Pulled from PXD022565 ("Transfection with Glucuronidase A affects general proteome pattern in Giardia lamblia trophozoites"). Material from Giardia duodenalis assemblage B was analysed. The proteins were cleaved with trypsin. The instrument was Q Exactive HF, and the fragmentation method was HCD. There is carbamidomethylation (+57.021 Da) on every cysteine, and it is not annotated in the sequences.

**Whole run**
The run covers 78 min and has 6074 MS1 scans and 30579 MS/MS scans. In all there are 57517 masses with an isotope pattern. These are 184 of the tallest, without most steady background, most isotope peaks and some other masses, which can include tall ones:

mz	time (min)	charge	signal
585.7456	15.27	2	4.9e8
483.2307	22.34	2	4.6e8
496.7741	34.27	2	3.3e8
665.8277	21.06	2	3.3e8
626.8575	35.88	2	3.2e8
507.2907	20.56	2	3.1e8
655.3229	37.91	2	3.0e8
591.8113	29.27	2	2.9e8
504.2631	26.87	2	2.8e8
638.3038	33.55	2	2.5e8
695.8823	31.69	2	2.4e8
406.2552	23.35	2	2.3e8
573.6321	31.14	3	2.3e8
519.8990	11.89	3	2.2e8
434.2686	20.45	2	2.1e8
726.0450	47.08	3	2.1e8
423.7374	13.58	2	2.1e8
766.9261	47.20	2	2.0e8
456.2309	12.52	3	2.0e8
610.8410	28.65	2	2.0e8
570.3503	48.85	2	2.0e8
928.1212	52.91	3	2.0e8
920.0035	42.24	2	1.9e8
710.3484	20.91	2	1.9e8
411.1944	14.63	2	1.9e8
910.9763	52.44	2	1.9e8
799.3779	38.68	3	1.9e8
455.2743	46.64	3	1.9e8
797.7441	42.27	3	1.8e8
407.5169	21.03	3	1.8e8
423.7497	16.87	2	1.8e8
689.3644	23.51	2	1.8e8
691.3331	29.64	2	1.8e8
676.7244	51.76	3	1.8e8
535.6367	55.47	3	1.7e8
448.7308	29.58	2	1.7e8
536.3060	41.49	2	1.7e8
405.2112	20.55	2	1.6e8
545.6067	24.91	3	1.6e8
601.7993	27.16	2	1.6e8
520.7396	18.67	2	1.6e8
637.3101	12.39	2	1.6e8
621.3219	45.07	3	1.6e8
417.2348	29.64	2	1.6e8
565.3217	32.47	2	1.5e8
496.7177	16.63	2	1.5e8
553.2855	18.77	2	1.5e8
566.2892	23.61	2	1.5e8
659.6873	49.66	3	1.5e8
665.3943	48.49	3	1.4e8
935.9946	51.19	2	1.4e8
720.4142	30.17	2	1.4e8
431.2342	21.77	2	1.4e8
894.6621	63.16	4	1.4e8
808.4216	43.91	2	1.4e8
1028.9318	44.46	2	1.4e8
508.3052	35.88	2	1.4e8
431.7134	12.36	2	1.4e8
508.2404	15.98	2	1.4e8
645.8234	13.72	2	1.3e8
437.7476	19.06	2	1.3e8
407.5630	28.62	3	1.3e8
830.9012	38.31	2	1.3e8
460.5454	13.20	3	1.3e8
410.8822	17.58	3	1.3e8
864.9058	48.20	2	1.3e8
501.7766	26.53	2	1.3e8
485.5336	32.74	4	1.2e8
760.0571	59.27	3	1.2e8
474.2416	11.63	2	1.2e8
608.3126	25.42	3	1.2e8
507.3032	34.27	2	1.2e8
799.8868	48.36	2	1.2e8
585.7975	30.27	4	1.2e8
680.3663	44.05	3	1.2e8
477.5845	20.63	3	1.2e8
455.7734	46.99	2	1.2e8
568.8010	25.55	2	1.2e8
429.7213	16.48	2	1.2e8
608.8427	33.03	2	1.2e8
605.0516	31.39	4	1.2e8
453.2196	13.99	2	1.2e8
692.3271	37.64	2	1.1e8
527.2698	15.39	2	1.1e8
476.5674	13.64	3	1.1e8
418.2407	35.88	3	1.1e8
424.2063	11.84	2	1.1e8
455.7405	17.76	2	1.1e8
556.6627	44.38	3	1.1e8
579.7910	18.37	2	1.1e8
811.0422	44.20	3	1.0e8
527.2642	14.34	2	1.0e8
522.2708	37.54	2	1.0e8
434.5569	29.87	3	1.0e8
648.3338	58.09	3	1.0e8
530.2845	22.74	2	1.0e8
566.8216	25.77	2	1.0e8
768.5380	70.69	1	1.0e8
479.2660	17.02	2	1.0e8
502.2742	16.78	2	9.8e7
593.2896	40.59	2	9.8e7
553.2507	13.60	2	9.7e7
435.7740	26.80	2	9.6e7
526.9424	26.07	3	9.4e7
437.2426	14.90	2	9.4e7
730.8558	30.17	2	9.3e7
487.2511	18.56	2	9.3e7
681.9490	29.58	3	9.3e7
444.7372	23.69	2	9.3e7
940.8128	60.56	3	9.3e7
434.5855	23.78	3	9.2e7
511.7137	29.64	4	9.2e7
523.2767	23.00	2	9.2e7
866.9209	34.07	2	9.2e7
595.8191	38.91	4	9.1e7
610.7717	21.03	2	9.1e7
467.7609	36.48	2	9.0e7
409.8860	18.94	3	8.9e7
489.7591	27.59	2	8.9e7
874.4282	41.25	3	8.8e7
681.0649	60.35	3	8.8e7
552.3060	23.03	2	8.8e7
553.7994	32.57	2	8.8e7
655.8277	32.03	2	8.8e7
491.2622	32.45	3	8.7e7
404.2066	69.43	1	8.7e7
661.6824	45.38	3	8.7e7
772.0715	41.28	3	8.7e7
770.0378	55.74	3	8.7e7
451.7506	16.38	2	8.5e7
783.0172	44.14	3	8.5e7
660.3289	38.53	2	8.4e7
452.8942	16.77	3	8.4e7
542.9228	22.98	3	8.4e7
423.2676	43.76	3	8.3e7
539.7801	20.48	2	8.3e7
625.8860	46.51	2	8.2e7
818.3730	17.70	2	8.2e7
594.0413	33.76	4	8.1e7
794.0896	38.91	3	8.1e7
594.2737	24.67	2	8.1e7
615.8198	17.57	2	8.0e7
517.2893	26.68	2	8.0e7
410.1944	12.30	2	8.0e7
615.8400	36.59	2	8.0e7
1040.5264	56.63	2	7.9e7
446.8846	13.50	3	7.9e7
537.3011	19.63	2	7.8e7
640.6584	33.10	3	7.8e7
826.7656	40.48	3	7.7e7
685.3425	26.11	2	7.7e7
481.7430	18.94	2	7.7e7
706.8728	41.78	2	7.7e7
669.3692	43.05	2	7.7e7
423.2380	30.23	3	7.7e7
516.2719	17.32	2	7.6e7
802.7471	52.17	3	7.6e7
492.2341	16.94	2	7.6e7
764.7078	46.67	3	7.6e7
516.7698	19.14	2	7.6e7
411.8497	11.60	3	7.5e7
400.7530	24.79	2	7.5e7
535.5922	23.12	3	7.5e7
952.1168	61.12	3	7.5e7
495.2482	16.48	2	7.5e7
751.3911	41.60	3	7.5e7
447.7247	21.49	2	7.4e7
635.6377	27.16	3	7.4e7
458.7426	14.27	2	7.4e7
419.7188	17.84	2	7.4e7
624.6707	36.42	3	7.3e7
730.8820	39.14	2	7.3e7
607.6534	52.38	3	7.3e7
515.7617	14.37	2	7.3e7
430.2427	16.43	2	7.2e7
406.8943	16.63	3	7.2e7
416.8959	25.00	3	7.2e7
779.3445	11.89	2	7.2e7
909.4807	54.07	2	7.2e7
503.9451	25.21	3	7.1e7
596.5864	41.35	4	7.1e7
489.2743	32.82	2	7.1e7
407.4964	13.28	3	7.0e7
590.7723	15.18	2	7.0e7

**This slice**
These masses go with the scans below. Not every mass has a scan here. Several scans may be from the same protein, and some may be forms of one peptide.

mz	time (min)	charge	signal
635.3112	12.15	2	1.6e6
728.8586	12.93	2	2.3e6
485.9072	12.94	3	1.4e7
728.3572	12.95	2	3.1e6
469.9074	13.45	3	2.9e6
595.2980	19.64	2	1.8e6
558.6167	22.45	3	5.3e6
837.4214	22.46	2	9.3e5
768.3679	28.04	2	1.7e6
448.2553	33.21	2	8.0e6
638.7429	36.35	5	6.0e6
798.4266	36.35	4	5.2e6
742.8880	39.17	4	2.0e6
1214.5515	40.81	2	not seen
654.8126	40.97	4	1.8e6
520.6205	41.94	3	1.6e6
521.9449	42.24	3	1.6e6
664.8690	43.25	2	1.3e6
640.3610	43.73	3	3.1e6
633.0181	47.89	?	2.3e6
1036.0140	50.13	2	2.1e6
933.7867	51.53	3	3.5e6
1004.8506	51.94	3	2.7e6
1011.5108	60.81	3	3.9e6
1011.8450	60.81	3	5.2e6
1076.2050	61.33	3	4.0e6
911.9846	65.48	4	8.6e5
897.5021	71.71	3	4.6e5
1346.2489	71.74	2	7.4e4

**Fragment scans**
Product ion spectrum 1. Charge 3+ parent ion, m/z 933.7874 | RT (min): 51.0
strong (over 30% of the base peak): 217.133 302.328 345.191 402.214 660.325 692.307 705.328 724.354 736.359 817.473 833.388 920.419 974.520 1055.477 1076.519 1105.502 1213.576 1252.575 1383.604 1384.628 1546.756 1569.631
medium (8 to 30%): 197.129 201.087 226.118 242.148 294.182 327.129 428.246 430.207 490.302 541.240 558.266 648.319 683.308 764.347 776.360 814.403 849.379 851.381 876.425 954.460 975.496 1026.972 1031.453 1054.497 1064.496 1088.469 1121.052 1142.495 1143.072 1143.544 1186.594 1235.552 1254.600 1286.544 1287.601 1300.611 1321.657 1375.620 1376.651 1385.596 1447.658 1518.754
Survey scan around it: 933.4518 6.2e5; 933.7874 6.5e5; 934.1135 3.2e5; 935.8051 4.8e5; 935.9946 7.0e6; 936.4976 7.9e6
Ranking:
  ISQYVQ[Deamidated]DTPLVGLPGSSGFSGICQMR via the M+1 peak	30%
  ISQ[Deamidated]YVQDTPLVGLPGSSGFSGICQMR via the M+1 peak	20%
  ISQYVQDTPLVGLPGSSGFSGICQMR via the M+2 peak	5%
Fragment assignments (top candidate): 1383.604 y13; 692.307 y13++; 1055.477 y9; 1286.544 y12; 851.381 y7; 1142.495 y10; 683.308 y13-H2O++; 764.347 y6

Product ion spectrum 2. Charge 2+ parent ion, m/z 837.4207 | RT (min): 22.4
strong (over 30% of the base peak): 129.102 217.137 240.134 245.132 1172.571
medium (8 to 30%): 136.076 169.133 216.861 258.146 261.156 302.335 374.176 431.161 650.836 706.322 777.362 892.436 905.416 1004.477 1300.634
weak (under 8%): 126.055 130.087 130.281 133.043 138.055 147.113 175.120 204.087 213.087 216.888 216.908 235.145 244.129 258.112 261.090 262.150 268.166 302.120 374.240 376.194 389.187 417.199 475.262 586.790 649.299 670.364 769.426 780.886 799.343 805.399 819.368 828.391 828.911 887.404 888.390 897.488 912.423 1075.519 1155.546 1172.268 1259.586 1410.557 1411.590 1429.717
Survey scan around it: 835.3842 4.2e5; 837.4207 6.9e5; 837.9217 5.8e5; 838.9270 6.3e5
Ranking:
  LMEKPAVQAGCDINK	99%
Fragment assignments: 1172.571 y11; 240.134 internal-EK-H2O; 129.102 y1-H2O; 245.132 b2; 217.137 a2; 374.176 b3; 261.156 y2; 777.362 y7; 258.146 internal-EK; 706.322 y6; 650.836 y12++; 1004.477 y9; 905.416 y8; 147.113 y1; 888.390 y8-NH3; 586.790 y11++; 769.426 b7; 1155.546 y11-NH3; 389.187 y7++; 374.240 y3; 1075.519 y10; 828.911 prec-NH3++; 261.090 internal-ME; 133.043 immonium C(cam); 1429.717 y13; 780.886 y14++; 887.404 y8-H2O; 268.166 internal-PAV; 244.129 y2-NH3; 649.299 y5; 130.087 y1-NH3; 670.364 b6; 897.488 b8
Looks chimeric with: YVDCNESGCIVNSR (2+), giving 175.120 y1; 262.150 y2; 376.194 y3; 475.262 y4; 805.399 y7; 892.436 y8

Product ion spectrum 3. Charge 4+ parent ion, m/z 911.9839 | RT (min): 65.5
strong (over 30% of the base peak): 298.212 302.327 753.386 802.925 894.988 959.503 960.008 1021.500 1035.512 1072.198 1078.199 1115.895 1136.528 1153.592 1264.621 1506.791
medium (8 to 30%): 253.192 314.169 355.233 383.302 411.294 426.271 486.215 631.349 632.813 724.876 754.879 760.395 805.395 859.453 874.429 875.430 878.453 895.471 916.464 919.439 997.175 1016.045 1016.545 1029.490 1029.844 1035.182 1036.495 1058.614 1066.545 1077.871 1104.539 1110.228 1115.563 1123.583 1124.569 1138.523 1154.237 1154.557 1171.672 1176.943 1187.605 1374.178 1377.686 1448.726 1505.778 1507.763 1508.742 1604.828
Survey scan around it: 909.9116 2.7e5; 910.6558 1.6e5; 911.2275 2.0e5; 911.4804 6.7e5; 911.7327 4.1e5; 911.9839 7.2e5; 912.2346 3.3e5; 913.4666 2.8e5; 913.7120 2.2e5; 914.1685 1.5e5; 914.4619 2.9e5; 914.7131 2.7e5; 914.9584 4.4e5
Ranking:
  IALLQDEIDEKQNTIEALVGAIKDFNEANASLR via the M+3 peak	95%
Fragment assignments: 298.212 b3; 1115.895 y30+++ isotope; 1136.528 y10; 1035.512 y28+++ isotope; 753.386 y14++; 1264.621 y11; 802.925 y15++; 960.008 y18++ isotope; 1506.791 y14 isotope; 1078.199 y29+++ isotope; 894.988 y17++; 959.503 y18++; 1021.500 y9; 1505.778 y14; 859.453 y16++; 632.813 y11++; 1115.563 y30+++; 1124.569 b21-NH3++; 1016.545 y19++ isotope; 411.294 b4; 631.349 y6; 1377.686 y12; 875.430 y8 isotope; 874.429 y8; 1187.605 y22++; 1077.871 y29+++; 1123.583 y21++; 1604.828 y15; 1176.943 y32+++; 314.169 internal-IEA; 383.302 a4; 486.215 internal-LQDE; 724.876 y13++; 1016.045 y19++; 355.233 internal-LLQ; 426.271 internal-ALLQ; 1448.726 y13; 760.395 y7; 1035.182 y28+++

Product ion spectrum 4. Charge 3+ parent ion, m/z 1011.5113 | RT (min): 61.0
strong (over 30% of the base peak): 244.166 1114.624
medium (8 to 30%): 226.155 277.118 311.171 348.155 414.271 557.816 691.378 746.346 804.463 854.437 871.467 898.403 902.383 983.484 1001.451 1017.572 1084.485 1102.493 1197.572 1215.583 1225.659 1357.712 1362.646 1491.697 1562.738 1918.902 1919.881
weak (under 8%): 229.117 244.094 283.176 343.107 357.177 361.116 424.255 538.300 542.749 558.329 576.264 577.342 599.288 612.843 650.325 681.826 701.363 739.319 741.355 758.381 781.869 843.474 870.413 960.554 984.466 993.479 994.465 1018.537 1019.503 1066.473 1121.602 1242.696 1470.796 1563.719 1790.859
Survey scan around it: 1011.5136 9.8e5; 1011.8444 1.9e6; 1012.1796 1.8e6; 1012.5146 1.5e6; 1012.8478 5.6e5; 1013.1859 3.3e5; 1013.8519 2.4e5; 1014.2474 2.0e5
Ranking:
  ECALAGHYVTIFEALDQPGGVLNYGIPK	99%
Fragment assignments: 1114.624 y11; 244.166 y2; 1215.583 b11; 1197.572 b11-H2O; 1001.451 b9; 277.118 internal-FE; 557.816 y11++; 1357.712 y13; 348.155 internal-FEA; 1225.659 y12-NH3; 1102.493 b10; 1084.485 b10-H2O; 804.463 y7; 1362.646 b12; 1491.697 b13; 1017.572 y10; 691.378 y6; 1562.738 b14; 902.383 b8; 226.155 y2-H2O; 311.171 internal-PGGV; 746.346 b13++; 1918.902 b17; 414.271 y4; 599.288 b11-H2O++; 424.255 internal-PGGVL; 739.319 b7; 960.554 y9; 538.300 internal-PGGVLN; 357.177 internal-LDQ; 681.826 b12++; 343.107 b3-H2O; 361.116 b3; 229.117 internal-LD; 244.094 internal-DQ; 781.869 b14++; 542.749 b10-H2O++; 1470.796 y14

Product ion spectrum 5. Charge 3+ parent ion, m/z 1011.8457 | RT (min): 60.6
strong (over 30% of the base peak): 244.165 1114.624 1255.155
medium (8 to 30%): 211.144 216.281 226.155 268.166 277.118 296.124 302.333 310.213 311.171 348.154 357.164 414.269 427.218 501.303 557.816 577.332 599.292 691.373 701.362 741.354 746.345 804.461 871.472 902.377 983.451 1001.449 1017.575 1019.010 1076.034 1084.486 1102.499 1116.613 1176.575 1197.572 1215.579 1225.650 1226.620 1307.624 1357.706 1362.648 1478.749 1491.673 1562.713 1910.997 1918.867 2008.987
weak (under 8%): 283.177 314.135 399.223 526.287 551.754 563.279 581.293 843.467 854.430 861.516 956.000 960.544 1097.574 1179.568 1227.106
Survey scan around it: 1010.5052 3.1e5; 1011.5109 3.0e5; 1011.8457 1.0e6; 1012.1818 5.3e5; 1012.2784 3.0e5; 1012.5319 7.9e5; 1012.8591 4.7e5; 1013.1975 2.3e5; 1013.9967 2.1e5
Ranking:
  ECALAGHYVTIFEALDQPGGVLNYGIPK via the M+1 peak	99%
Fragment assignments: 1114.624 y11; 244.165 y2; 1197.572 b11-H2O; 1215.579 b11; 277.118 internal-FE; 211.144 internal-IP; 1001.449 b9; 557.816 y11++; 348.154 internal-FEA; 1357.706 y13; 1102.499 b10; 599.292 b11-H2O++; 804.461 y7; 1084.486 b10-H2O; 1017.575 y10; 1362.648 b12; 746.345 b13++; 1225.650 y12-NH3; 311.171 internal-PGGV; 1562.713 b14; 226.155 y2-H2O; 902.377 b8; 1491.673 b13; 1918.867 b17; 983.451 b9-H2O; 691.373 y6; 414.269 y4; 577.332 y5; 268.166 internal-GIP; 551.754 b10++; 960.544 y9

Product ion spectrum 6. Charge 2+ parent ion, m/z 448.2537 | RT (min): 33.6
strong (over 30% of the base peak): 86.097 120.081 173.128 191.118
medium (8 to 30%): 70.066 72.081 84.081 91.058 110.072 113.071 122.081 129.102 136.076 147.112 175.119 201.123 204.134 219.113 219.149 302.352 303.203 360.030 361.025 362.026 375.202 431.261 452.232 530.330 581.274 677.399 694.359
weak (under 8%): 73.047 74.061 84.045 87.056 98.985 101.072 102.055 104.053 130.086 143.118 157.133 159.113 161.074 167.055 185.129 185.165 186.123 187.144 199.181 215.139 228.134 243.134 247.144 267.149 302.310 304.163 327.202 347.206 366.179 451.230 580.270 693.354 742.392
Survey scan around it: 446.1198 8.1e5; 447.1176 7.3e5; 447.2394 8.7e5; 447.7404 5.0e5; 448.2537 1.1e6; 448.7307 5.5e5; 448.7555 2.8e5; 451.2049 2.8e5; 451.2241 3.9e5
Ranking:
  AFFVGAVGK	99%
Fragment assignments: 120.081 immonium F; 191.118 a2; 431.261 y5; 72.081 immonium V; 129.102 y1-H2O; 219.113 b2; 84.081 immonium K-NH3; 677.399 y7; 530.330 y6; 204.134 y2; 147.112 y1; 303.203 y3; 375.202 internal-FVGA; 451.230 internal-FFVG; 130.086 y1-NH3; 228.134 internal-VGA; 304.163 internal-FVG; 327.202 internal-VGAV; 366.179 b3; 186.123 y2-H2O

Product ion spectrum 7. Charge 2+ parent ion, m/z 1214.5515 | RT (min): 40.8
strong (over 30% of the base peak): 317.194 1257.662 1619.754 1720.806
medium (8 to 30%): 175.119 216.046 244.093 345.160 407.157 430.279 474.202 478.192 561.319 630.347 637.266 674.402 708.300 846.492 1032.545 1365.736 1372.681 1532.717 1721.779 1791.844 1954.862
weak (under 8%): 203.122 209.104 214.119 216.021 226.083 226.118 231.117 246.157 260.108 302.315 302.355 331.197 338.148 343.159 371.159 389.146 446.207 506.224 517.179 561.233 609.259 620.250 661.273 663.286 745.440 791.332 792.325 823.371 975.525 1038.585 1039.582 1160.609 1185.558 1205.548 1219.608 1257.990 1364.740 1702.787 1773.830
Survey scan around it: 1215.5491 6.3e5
Ranking:
  MVNEYATSCDPQGETALMIAAR	99%
Fragment assignments: 1257.662 y12; 1619.754 y15; 1720.806 y16; 317.194 y3; 1372.681 y13; 1791.844 y17; 561.319 y5; 1532.717 y14; 407.157 internal-NEY; 1032.545 y10; 430.279 y4; 175.119 y1; 846.492 y8; 474.202 b4; 244.093 internal-NE; 674.402 y6; 345.160 b3; 708.300 b6; 637.266 b5; 478.192 internal-NEYA; 246.157 y2; 343.159 internal-VNE; 231.117 b2; 203.122 a2; 226.118 internal-PQ; 745.440 y7; 1773.830 y17-H2O; 1205.548 prec-H2O++; 792.325 b7-NH3; 791.332 b7-H2O; 226.083 internal-NE-H2O; 1160.609 y11; 975.525 y9; 389.146 internal-NEY-H2O; 506.224 internal-VNEY; 1702.787 y16-H2O; 214.119 internal-VN; 446.207 a4

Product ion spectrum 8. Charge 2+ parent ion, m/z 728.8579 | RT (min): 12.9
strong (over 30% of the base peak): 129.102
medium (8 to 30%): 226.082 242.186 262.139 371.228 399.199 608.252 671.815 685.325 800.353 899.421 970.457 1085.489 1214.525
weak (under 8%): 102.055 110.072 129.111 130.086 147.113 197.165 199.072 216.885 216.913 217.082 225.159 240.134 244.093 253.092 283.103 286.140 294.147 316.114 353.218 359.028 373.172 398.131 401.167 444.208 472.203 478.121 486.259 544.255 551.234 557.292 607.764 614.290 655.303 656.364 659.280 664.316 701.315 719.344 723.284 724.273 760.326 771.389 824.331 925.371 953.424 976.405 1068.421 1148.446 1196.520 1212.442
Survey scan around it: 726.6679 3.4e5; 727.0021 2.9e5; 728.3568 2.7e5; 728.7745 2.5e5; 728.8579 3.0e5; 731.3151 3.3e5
Ranking:
  LKEDAVDASQHDK via the M+1 peak	99%
Fragment assignments: 129.102 y1-H2O; 1214.525 y11; 242.186 b2; 800.353 y7; 1085.489 y10; 685.325 y6; 371.228 b3; 399.199 y3; 970.457 y9; 899.421 y8; 671.815 y12++; 262.139 y2; 1196.520 y11-H2O; 147.113 y1; 286.140 internal-DAV; 486.259 b4; 614.290 y5; 656.364 b6; 253.092 internal-HD; 110.072 immonium H; 771.389 b7; 225.159 b2-NH3; 557.292 b5; 130.086 y1-NH3; 316.114 internal-EDA; 719.344 prec-H2O++; 102.055 immonium E; 655.303 b12++; 953.424 y9-NH3; 401.167 internal-DAVD; 373.172 internal-KED; 444.208 internal-KEDA; 607.764 y11++; 353.218 b3-H2O

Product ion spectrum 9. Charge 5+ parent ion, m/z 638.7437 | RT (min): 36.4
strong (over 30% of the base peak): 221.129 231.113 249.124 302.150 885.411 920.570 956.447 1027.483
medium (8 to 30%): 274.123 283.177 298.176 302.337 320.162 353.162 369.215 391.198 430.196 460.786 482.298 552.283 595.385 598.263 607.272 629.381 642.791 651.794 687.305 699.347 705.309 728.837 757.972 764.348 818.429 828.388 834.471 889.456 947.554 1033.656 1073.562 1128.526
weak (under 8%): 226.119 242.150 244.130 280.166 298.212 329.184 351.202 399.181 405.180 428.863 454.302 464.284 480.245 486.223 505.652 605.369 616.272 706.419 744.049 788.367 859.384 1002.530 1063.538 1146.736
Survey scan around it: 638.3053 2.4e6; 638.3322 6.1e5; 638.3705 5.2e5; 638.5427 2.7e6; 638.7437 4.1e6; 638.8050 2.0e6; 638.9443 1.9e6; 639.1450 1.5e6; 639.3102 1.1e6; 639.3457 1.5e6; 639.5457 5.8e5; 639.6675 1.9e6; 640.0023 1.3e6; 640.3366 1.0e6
Ranking:
  HSQHGSAPGPTSSAATAEPSLALIPGKPVAPVR via the M+1 peak	90%
Fragment assignments: 920.570 y9; 956.447 b10; 705.309 b7; 757.972 y15++; 274.123 b5++; 482.298 internal-PSLAL; 728.837 b16-H2O++; 687.305 b15++; 283.177 internal-PGK; 369.215 internal-PSLA; 460.786 y9++; 607.272 b13-H2O++; 595.385 internal-PSLALI; 642.791 b14-H2O++; 1033.656 y10; 353.162 b3; 651.794 b14++; 764.348 b17-H2O++; 430.196 b9++; 298.176 internal-PSL; 505.652 y15+++; 464.284 internal-PVAPV; 1146.736 y11; 244.130 internal-AAT; 280.166 internal-PSL-H2O; 859.384 b9; 226.119 internal-APG; 616.272 b13++; 298.212 internal-LAL

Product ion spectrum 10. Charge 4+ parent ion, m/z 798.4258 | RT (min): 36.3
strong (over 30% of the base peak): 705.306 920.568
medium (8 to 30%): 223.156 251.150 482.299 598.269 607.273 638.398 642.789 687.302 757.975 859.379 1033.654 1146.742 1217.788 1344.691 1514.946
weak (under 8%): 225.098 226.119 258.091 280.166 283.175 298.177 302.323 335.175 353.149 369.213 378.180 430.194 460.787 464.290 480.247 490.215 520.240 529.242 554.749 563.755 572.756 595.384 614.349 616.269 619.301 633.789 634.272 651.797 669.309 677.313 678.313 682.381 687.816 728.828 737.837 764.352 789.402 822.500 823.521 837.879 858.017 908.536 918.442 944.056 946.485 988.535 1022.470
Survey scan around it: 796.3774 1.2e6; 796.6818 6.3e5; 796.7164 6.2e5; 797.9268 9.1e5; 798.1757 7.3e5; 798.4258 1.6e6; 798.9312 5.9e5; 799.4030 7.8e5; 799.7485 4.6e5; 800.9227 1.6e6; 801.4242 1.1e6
Ranking:
  HSQHGSAPGPTSSAATAEPSLALIPGKPVAPVR via the M+2 peak	99%
Fragment assignments: 920.568 y9; 705.306 b7; 638.398 y6; 757.975 y15++; 1033.654 y10; 642.789 b14-H2O++; 607.273 b13-H2O++; 1514.946 y15; 859.379 b9; 1146.742 y11; 482.299 internal-PSLAL; 1217.788 y12; 369.213 internal-PSLA; 460.787 y9++; 908.536 y18++; 595.384 internal-PSLALI; 764.352 b17-H2O++; 283.175 internal-PGK; 430.194 b9++; 837.879 b18++; 563.755 b12-H2O++; 944.056 y19++; 529.242 b11++; 858.017 y17++; 651.797 b14++; 728.828 b16-H2O++; 520.240 b11-H2O++; 823.521 y8; 634.272 b6; 280.166 internal-PSL-H2O; 822.500 y16++; 616.269 b13++; 678.313 b15-H2O++; 677.313 a7; 464.290 internal-PVAPV; 737.837 b16++; 298.177 internal-PSL; 490.215 b4; 789.402 b25+++; 572.756 b12++; 226.119 internal-APG; 225.098 b2

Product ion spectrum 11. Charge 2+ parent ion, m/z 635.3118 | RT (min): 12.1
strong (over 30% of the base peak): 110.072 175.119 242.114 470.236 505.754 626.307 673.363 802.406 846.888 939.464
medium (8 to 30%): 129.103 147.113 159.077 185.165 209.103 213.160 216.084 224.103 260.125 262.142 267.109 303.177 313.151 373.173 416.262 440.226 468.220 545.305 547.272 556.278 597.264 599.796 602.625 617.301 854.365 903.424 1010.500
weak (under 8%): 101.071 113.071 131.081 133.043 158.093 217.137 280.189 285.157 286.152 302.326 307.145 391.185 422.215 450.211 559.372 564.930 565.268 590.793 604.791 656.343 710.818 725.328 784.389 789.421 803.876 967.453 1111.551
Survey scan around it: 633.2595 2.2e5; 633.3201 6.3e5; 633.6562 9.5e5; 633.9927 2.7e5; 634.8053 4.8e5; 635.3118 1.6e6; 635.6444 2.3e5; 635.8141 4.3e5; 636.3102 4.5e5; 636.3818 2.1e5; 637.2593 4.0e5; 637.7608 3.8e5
Ranking:
  ASTAHEQEIQR	99%
Fragment assignments: 470.236 y7++; 802.406 y6; 939.464 y7; 673.363 y5; 242.114 b3-H2O; 175.119 y1; 110.072 immonium H; 626.307 prec-H2O++; 505.754 y8++; 556.278 y9++; 599.796 y10++; 468.220 b5; 440.226 a5; 416.262 y3; 313.151 b4-H2O; 1010.500 y8; 545.305 y4; 303.177 y2; 597.264 b6; 547.272 y9-H2O++; 209.103 internal-AH; 854.365 b8; 260.125 b3; 159.077 b2; 267.109 internal-HE; 784.389 y6-H2O; 131.081 a2; 286.152 y2-NH3; 1111.551 y9; 967.453 b9; 656.343 y5-NH3; 101.071 immonium Q; 725.328 b7; 590.793 y10-H2O++; 450.211 b5-H2O; 158.093 y1-NH3

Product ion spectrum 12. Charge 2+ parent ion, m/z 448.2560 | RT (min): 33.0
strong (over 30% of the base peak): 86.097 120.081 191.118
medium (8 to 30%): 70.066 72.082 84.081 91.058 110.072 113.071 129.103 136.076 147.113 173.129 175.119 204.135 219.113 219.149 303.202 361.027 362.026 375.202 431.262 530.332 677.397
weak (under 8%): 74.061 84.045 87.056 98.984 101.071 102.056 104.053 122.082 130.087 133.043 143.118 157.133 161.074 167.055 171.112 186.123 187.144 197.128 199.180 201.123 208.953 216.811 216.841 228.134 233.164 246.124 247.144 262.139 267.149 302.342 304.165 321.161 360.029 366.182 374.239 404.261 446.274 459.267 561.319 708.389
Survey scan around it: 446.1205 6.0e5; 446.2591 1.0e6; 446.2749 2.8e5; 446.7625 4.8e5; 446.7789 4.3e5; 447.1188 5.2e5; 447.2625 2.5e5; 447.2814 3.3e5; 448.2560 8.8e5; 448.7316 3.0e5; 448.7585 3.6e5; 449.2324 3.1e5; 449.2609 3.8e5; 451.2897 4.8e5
The same precursor as scan 6. Shared peaks include scan 6's b2, b3, y1, y2, y3, y5, y6 and y7.
Ranking:
  AFFVGAVGK	99%
Fragment assignments: 120.081 immonium F; 191.118 a2; 84.081 immonium K-NH3; 129.103 y1-H2O; 431.262 y5; 72.082 immonium V; 677.397 y7; 219.113 b2; 530.332 y6; 204.135 y2; 147.113 y1; 219.149 internal-FV-CO; 375.202 internal-FVGA; 303.202 y3; 130.087 y1-NH3; 143.118 internal-AV-CO; 247.144 internal-FV; 228.134 internal-VGA; 304.165 internal-FVG; 171.112 internal-AV; 366.182 b3; 186.123 y2-H2O; 374.239 y4

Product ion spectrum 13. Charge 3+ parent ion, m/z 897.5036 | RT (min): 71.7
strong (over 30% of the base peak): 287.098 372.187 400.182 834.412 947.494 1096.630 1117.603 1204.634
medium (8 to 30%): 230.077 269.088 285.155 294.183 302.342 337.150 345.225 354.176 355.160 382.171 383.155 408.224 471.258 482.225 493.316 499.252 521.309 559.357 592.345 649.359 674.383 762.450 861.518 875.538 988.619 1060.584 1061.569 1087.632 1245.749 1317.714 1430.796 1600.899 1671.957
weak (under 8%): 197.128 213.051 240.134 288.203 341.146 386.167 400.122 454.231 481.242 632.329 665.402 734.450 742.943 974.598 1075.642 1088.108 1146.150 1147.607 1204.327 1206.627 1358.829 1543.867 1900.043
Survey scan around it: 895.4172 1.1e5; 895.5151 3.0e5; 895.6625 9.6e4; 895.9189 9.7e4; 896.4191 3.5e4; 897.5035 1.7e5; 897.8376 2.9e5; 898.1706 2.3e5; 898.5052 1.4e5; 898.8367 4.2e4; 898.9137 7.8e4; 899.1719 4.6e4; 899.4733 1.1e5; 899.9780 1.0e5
Ranking:
  DNGIVPPVNIAGILLSGIICDTIGLR	99%
Source protein: inorganic diphosphatase (QR46_0271, A0A132P034)
Fragment assignments: 287.098 b3; 1096.630 y21++; 400.182 b4; 1204.634 y11; 947.494 y8; 1117.603 y10; 834.412 y7; 372.187 a4; 1317.714 y12; 230.077 b2; 499.252 b5; 559.357 y5; 1430.796 y13; 345.225 y3; 521.309 internal-PPVNI; 1060.584 y9; 482.225 b5-NH3; 383.155 b4-NH3; 408.224 internal-PPVN; 1671.957 y16; 592.345 internal-PPVNIA; 285.155 internal-NGI; 674.383 y6; 471.258 a5; 1600.899 y15; 294.183 internal-VPP; 382.171 b4-H2O; 269.088 b3-H2O; 1087.632 y21-H2O++; 1147.607 b12; 481.242 b5-H2O; 288.203 y2; 197.128 internal-VP; 1146.150 y22++; 213.051 b2-NH3; 1543.867 y14; 1088.108 y21-NH3++

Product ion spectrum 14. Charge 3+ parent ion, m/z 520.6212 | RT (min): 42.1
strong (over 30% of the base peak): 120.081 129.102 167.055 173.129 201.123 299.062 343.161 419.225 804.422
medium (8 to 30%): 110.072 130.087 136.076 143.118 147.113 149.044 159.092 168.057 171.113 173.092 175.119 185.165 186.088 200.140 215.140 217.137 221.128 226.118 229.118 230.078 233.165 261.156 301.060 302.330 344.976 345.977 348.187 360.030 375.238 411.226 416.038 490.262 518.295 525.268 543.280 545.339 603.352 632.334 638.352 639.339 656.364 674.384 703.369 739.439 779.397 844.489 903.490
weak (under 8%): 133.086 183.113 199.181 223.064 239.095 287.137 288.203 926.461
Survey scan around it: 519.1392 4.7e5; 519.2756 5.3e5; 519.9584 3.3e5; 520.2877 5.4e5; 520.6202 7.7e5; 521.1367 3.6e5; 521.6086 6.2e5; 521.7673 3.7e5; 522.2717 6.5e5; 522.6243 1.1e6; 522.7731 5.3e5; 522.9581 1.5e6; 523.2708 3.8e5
Ranking:
  SIIDNLVTANVASNK via the M+1 peak	90%
Source protein: Chromosome segregation protein SMC/ coiled-coil protein (QR46_4675, A0A132NNJ6)
Fragment assignments: 173.129 a2; 129.102 y1-H2O; 804.422 y8; 201.123 b2; 343.161 internal-IDN; 419.225 y4; 147.113 y1; 632.334 y6; 656.364 b6; 261.156 y2; 348.187 y3; 703.369 y7; 525.268 b5-H2O; 130.087 y1-NH3; 639.339 b6-NH3; 543.280 b5; 903.490 y9; 518.295 y5; 638.352 b6-H2O; 411.226 b4-H2O; 287.137 internal-TAN; 183.113 b2-H2O

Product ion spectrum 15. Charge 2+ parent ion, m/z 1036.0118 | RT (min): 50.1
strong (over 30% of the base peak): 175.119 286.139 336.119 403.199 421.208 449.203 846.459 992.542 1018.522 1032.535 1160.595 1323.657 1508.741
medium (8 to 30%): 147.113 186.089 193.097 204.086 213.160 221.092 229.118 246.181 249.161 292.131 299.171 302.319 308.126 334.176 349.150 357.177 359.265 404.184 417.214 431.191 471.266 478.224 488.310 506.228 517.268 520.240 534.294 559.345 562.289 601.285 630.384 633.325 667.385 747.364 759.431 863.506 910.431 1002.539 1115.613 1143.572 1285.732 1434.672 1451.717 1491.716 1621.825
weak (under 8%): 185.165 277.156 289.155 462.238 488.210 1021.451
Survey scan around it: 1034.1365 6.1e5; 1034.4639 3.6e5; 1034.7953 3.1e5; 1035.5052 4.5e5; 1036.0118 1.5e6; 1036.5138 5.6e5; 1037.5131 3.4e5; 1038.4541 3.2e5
Ranking:
  LDGYLGQYQWSEAAELVK via the M+1 peak	99%
Fragment assignments: 1508.741 y13; 421.208 a4; 336.119 internal-DGY; 1323.657 y11; 1032.535 y9; 449.203 b4; 286.139 b3; 846.459 y8; 1160.595 y10; 630.384 y6; 534.294 a5; 488.310 y4; 1621.825 y14; 147.113 y1; 193.097 internal-GY-CO; 359.265 y3; 559.345 y5; 229.118 b2; 299.171 internal-LGQ; 759.431 y7; 221.092 internal-GY; 246.181 y2; 1143.572 y10-NH3; 334.176 internal-GYL; 1451.717 y12; 1491.716 y13-NH3; 431.191 b4-H2O; 186.089 internal-GQ; 292.131 internal-QY; 562.289 b5; 747.364 b7; 249.161 internal-YL-CO; 213.160 internal-LV; 910.431 b8; 349.150 internal-GQY; 185.165 internal-LV-CO; 277.156 internal-YL; 462.238 internal-YLGQ

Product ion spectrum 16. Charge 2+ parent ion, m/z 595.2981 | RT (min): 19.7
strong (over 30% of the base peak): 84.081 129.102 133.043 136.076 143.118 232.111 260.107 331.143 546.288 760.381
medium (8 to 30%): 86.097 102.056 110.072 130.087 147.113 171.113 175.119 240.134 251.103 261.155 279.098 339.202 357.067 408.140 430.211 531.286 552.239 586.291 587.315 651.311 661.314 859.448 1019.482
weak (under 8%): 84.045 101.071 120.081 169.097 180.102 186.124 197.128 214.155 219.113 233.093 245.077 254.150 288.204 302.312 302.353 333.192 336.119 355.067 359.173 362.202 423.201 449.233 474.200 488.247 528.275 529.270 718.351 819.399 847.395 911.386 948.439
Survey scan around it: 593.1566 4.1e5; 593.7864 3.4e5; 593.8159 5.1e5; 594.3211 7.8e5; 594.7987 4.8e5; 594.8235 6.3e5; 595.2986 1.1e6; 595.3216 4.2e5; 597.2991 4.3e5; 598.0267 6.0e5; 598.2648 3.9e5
Ranking:
  AVCVVDPSTNK	99%
Source protein: inorganic diphosphatase (QR46_0271, A0A132P034)
Fragment assignments: 546.288 y5; 143.118 a2; 133.043 immonium C(cam); 129.102 y1-H2O; 760.381 y7; 331.143 b3; 84.081 immonium K-NH3; 171.113 b2; 147.113 y1; 661.314 y6; 1019.482 y9; 859.448 y8; 586.291 prec-H2O++; 261.155 y2; 430.211 b4; 130.087 y1-NH3; 528.275 y5-H2O; 362.202 y3; 359.173 internal-VCV; 474.200 internal-CVVD; 449.233 y4

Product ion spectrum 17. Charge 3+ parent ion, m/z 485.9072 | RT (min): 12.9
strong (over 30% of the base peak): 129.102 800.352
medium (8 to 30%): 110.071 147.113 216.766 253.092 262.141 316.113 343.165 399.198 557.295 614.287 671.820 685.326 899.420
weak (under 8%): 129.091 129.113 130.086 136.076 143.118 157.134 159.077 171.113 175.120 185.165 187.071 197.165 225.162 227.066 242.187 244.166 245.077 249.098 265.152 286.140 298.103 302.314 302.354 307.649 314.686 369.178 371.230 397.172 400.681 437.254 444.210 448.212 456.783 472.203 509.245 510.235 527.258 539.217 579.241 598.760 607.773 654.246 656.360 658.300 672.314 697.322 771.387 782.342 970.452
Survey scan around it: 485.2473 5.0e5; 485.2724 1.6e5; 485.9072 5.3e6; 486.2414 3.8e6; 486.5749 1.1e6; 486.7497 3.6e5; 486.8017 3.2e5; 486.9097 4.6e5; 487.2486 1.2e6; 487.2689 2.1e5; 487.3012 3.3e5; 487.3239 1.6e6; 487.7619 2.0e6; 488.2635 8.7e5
Ranking:
  LKEDAVDASQHDK	99%
Fragment assignments: 129.102 y1-H2O; 800.352 y7; 614.287 y5; 685.326 y6; 399.198 y3; 343.165 y6++; 557.295 b5; 316.113 internal-EDA; 671.820 y12++; 110.071 immonium H; 262.141 y2; 147.113 y1; 253.092 internal-HD; 899.420 y8; 598.760 y11-H2O++; 245.077 internal-ED; 242.187 b2; 444.210 internal-KEDA; 286.140 internal-DAV; 159.077 internal-AS; 782.342 y7-H2O; 307.649 y5++; 607.773 y11++; 771.387 b7; 143.118 internal-AV-CO; 527.258 y4; 400.681 y7++; 970.452 y9; 371.230 b3; 298.103 internal-EDA-H2O; 510.235 y4-NH3; 187.071 internal-DA; 509.245 y4-H2O; 227.066 internal-ED-H2O; 171.113 internal-AV; 448.212 y12+++; 130.086 y1-NH3; 656.360 b6; 225.162 b2-NH3

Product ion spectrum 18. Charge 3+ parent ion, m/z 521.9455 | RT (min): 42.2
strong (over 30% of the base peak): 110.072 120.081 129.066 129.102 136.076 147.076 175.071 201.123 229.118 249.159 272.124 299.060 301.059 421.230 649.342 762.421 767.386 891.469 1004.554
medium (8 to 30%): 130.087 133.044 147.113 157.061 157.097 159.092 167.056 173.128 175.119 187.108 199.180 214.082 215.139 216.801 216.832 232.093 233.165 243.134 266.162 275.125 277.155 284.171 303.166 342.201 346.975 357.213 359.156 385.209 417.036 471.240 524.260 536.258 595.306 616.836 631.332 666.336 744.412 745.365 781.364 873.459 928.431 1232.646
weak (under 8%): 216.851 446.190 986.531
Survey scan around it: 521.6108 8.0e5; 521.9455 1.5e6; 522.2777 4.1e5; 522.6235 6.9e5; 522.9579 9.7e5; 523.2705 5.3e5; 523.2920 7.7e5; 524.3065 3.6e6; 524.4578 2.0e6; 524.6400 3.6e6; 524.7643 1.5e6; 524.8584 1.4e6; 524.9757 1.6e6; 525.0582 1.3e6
Ranking:
  SSGVDIIEIIDHHK via the M+1 peak	99%
Source protein: inorganic diphosphatase (QR46_0271, A0A132P034)
Fragment assignments: 147.076 a2; 129.102 y1-H2O; 272.124 internal-GVD; 891.469 y7; 175.071 b2; 1004.554 y8; 421.230 y3; 762.421 y6; 110.072 immonium H; 649.342 y5; 385.209 internal-GVDI; 214.082 b3-H2O; 284.171 y2; 536.258 y4; 147.113 y1; 873.459 y7-H2O; 157.061 b2-H2O; 130.087 y1-NH3; 359.156 internal-SGVD; 266.162 y2-H2O; 232.093 b3; 616.836 y10++; 631.332 y5-H2O; 342.201 internal-DII; 744.412 y6-H2O; 446.190 b5

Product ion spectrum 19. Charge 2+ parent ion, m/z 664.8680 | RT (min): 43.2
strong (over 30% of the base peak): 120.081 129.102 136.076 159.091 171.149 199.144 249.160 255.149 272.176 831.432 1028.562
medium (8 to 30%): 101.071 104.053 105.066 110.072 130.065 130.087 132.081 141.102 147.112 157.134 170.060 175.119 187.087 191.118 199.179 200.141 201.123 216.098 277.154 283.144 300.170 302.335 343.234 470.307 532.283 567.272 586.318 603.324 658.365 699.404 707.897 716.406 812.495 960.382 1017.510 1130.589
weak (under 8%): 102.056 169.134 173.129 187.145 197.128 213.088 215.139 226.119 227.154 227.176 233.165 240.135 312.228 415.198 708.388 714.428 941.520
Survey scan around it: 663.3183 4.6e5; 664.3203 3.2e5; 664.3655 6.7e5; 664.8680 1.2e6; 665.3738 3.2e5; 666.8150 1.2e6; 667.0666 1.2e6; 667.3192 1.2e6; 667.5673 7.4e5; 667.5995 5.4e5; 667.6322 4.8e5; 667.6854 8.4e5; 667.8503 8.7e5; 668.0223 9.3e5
Ranking:
  VVLWDLAQQTR	98%
Source protein: Histone acetyltransferase type B subunit 2/ WD-repeat family protein (QR46_0009, A0A132P0M5)
Fragment assignments: 159.091 immonium W; 199.144 b2; 831.432 y7; 171.149 a2; 1017.510 y8; 175.119 y1; 1130.589 y9; 716.406 y6; 603.324 y5; 101.071 immonium Q; 532.283 y4; 312.228 b3; 415.198 internal-LWD

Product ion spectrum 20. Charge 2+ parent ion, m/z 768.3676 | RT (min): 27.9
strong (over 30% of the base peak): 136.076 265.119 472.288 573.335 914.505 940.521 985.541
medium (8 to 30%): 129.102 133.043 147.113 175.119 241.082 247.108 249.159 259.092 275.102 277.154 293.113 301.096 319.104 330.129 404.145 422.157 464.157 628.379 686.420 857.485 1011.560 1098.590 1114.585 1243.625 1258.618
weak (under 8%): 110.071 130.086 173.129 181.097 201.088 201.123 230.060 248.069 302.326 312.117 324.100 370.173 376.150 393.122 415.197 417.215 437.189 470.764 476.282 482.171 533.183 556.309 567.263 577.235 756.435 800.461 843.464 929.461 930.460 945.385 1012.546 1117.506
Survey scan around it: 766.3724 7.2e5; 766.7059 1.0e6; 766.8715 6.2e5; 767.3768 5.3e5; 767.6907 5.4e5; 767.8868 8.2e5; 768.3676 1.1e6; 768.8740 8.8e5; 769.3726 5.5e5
Ranking:
  EYEEAGGNIPSTIR	99%
Fragment assignments: 573.335 y5; 914.505 y9; 985.541 y10; 136.076 immonium Y; 265.119 a2; 1114.585 y11; 259.092 internal-EE; 275.102 b2-H2O; 175.119 y1; 857.485 y8; 293.113 b2; 404.145 b3-H2O; 241.082 internal-EE-H2O; 1243.625 y12; 686.420 y6; 330.129 internal-EEA; 422.157 b3; 312.117 internal-EEA-H2O; 800.461 y7; 533.183 b4-H2O; 476.282 y4; 201.088 internal-EA; 556.309 y5-NH3
Looks chimeric with: IYCSAPSQGVPLSR (2+), giving 277.154 b2; 472.288 y4; 628.379 y6; 756.435 y7; 843.464 y8; 940.521 y9; 1011.560 y10; 1098.590 y11; 1258.618 y12

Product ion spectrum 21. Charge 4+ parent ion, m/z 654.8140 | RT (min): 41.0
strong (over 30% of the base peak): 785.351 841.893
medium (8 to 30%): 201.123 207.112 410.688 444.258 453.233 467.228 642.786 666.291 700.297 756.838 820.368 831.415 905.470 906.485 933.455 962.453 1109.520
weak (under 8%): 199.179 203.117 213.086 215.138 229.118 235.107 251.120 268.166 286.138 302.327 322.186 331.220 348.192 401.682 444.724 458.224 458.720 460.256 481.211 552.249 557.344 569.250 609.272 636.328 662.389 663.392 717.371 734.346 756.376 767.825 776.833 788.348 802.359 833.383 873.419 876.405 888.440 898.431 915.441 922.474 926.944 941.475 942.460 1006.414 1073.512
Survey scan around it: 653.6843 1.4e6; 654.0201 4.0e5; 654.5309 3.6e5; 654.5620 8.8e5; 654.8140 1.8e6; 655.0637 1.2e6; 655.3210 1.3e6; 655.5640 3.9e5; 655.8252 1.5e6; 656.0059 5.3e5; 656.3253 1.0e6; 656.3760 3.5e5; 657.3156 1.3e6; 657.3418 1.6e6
Ranking:
  GQHSAAGGPGLLGIDFNSMSEEERR via the M+1 peak	99%
Fragment assignments: 785.351 y13++; 841.893 y14++; 820.368 b10; 642.786 y10++; 933.455 b11; 700.297 y11++; 756.838 y12++; 201.123 internal-ID-CO; 666.291 b8; 410.688 b10++; 467.228 b11++; 331.220 y2; 926.944 y16++; 401.682 b10-H2O++; 898.431 y15++; 268.166 internal-PGL; 286.138 internal-GID; 458.224 b11-H2O++; 552.249 b6; 609.272 b7; 776.833 y13-NH3++; 802.359 b10-H2O; 788.348 y6-NH3; 460.256 y3; 229.118 internal-ID; 481.211 b5; 833.383 y14-NH3++; 569.250 y9++; 458.720 b11-NH3++; 1006.414 y8-NH3; 915.441 b11-H2O

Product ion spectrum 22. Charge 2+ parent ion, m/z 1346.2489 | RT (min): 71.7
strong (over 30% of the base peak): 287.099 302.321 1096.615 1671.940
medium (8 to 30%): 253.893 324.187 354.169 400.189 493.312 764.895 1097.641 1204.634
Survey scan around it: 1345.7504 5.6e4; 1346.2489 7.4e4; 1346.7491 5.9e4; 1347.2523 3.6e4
Ranking:
  DNGIVPPVNIAGILLSGIICDTIGLR via the M+1 peak	60%
Source protein: inorganic diphosphatase (QR46_0271, A0A132P034), if the peptide is right
Fragment assignments: 1096.615 y21++; 1671.940 y16; 287.099 b3; 1204.634 y11; 400.189 b4

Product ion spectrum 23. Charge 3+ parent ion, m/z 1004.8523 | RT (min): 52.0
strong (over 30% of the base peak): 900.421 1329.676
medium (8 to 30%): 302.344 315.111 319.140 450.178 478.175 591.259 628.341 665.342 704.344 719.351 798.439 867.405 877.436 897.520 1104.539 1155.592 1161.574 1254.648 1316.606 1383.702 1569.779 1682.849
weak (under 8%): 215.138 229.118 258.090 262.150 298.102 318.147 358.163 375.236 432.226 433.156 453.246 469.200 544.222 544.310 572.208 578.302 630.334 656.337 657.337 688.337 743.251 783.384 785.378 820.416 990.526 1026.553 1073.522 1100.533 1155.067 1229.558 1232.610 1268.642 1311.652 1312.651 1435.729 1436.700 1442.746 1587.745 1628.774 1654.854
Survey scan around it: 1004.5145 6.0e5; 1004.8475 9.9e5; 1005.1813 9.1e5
Ranking:
  TRELQGLVEEVEGEIPAGNLGTQTDISR via the M+1 peak	99%
Fragment assignments: 1329.676 y13; 1569.779 b14; 877.436 y8; 1155.592 b10; 1682.849 b15; 665.342 y13++; 897.520 b8; 1161.574 y11; 1254.648 b11; 798.439 b7; 1383.702 b12; 628.341 b5; 375.236 y3; 1312.651 y13-NH3; 1232.610 y12; 1026.553 b9; 820.416 y7; 262.150 y2; 1654.854 a15; 990.526 y9; 453.246 internal-PAGNL; 229.118 internal-VE; 1442.746 y14; 578.302 b10++; 785.378 b14++; 1311.652 y13-H2O; 1155.067 y22-H2O++; 656.337 y13-H2O++

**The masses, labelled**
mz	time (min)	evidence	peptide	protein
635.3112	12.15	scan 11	ASTAHEQEIQR	-
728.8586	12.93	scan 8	LKEDAVDASQHDK via the M+1 peak	-
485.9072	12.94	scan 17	LKEDAVDASQHDK	-
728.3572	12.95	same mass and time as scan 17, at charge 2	LKEDAVDASQHDK	-
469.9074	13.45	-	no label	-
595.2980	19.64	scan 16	AVCVVDPSTNK	inorganic diphosphatase (A0A132P034)
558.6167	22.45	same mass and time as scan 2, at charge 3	LMEKPAVQAGCDINK	-
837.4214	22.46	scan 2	LMEKPAVQAGCDINK	-
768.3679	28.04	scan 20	EYEEAGGNIPSTIR	-
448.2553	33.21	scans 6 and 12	AFFVGAVGK	-
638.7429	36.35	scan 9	HSQHGSAPGPTSSAATAEPSLALIPGKPVAPVR via the M+1 peak	-
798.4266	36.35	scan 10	HSQHGSAPGPTSSAATAEPSLALIPGKPVAPVR via the M+2 peak	-
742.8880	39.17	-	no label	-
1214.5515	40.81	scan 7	MVNEYATSCDPQGETALMIAAR	-
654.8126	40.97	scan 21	GQHSAAGGPGLLGIDFNSMSEEERR via the M+1 peak	-
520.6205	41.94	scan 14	SIIDNLVTANVASNK via the M+1 peak	Chromosome segregation protein SMC/ coiled-coil protein (A0A132NNJ6)
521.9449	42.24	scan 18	SSGVDIIEIIDHHK via the M+1 peak	inorganic diphosphatase (A0A132P034)
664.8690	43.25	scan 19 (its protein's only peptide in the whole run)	VVLWDLAQQTR	Histone acetyltransferase type B subunit 2/ WD-repeat family protein (A0A132P0M5) (rests on one peptide)
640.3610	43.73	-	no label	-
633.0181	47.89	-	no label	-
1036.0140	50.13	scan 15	LDGYLGQYQWSEAAELVK via the M+1 peak	-
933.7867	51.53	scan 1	ISQYVQ[Deamidated]DTPLVGLPGSSGFSGICQMR via the M+1 peak (only a guess)	-
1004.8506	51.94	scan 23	TRELQGLVEEVEGEIPAGNLGTQTDISR via the M+1 peak	-
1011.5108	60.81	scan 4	ECALAGHYVTIFEALDQPGGVLNYGIPK	-
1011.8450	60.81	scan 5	ECALAGHYVTIFEALDQPGGVLNYGIPK via the M+1 peak	-
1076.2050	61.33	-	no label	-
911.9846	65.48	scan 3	IALLQDEIDEKQNTIEALVGAIKDFNEANASLR via the M+3 peak	-
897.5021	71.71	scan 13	DNGIVPPVNIAGILLSGIICDTIGLR	inorganic diphosphatase (A0A132P034)
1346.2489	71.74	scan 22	DNGIVPPVNIAGILLSGIICDTIGLR via the M+1 peak (uncertain)	inorganic diphosphatase (A0A132P034), if the peptide is right

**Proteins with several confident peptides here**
- Scans 13, 16 and 18: 3 peptides of inorganic diphosphatase (QR46_0271, A0A132P034). These scans cover residues 383-393, 428-441 and 471-496 of its 669 residues. Scan 22 may belong here too.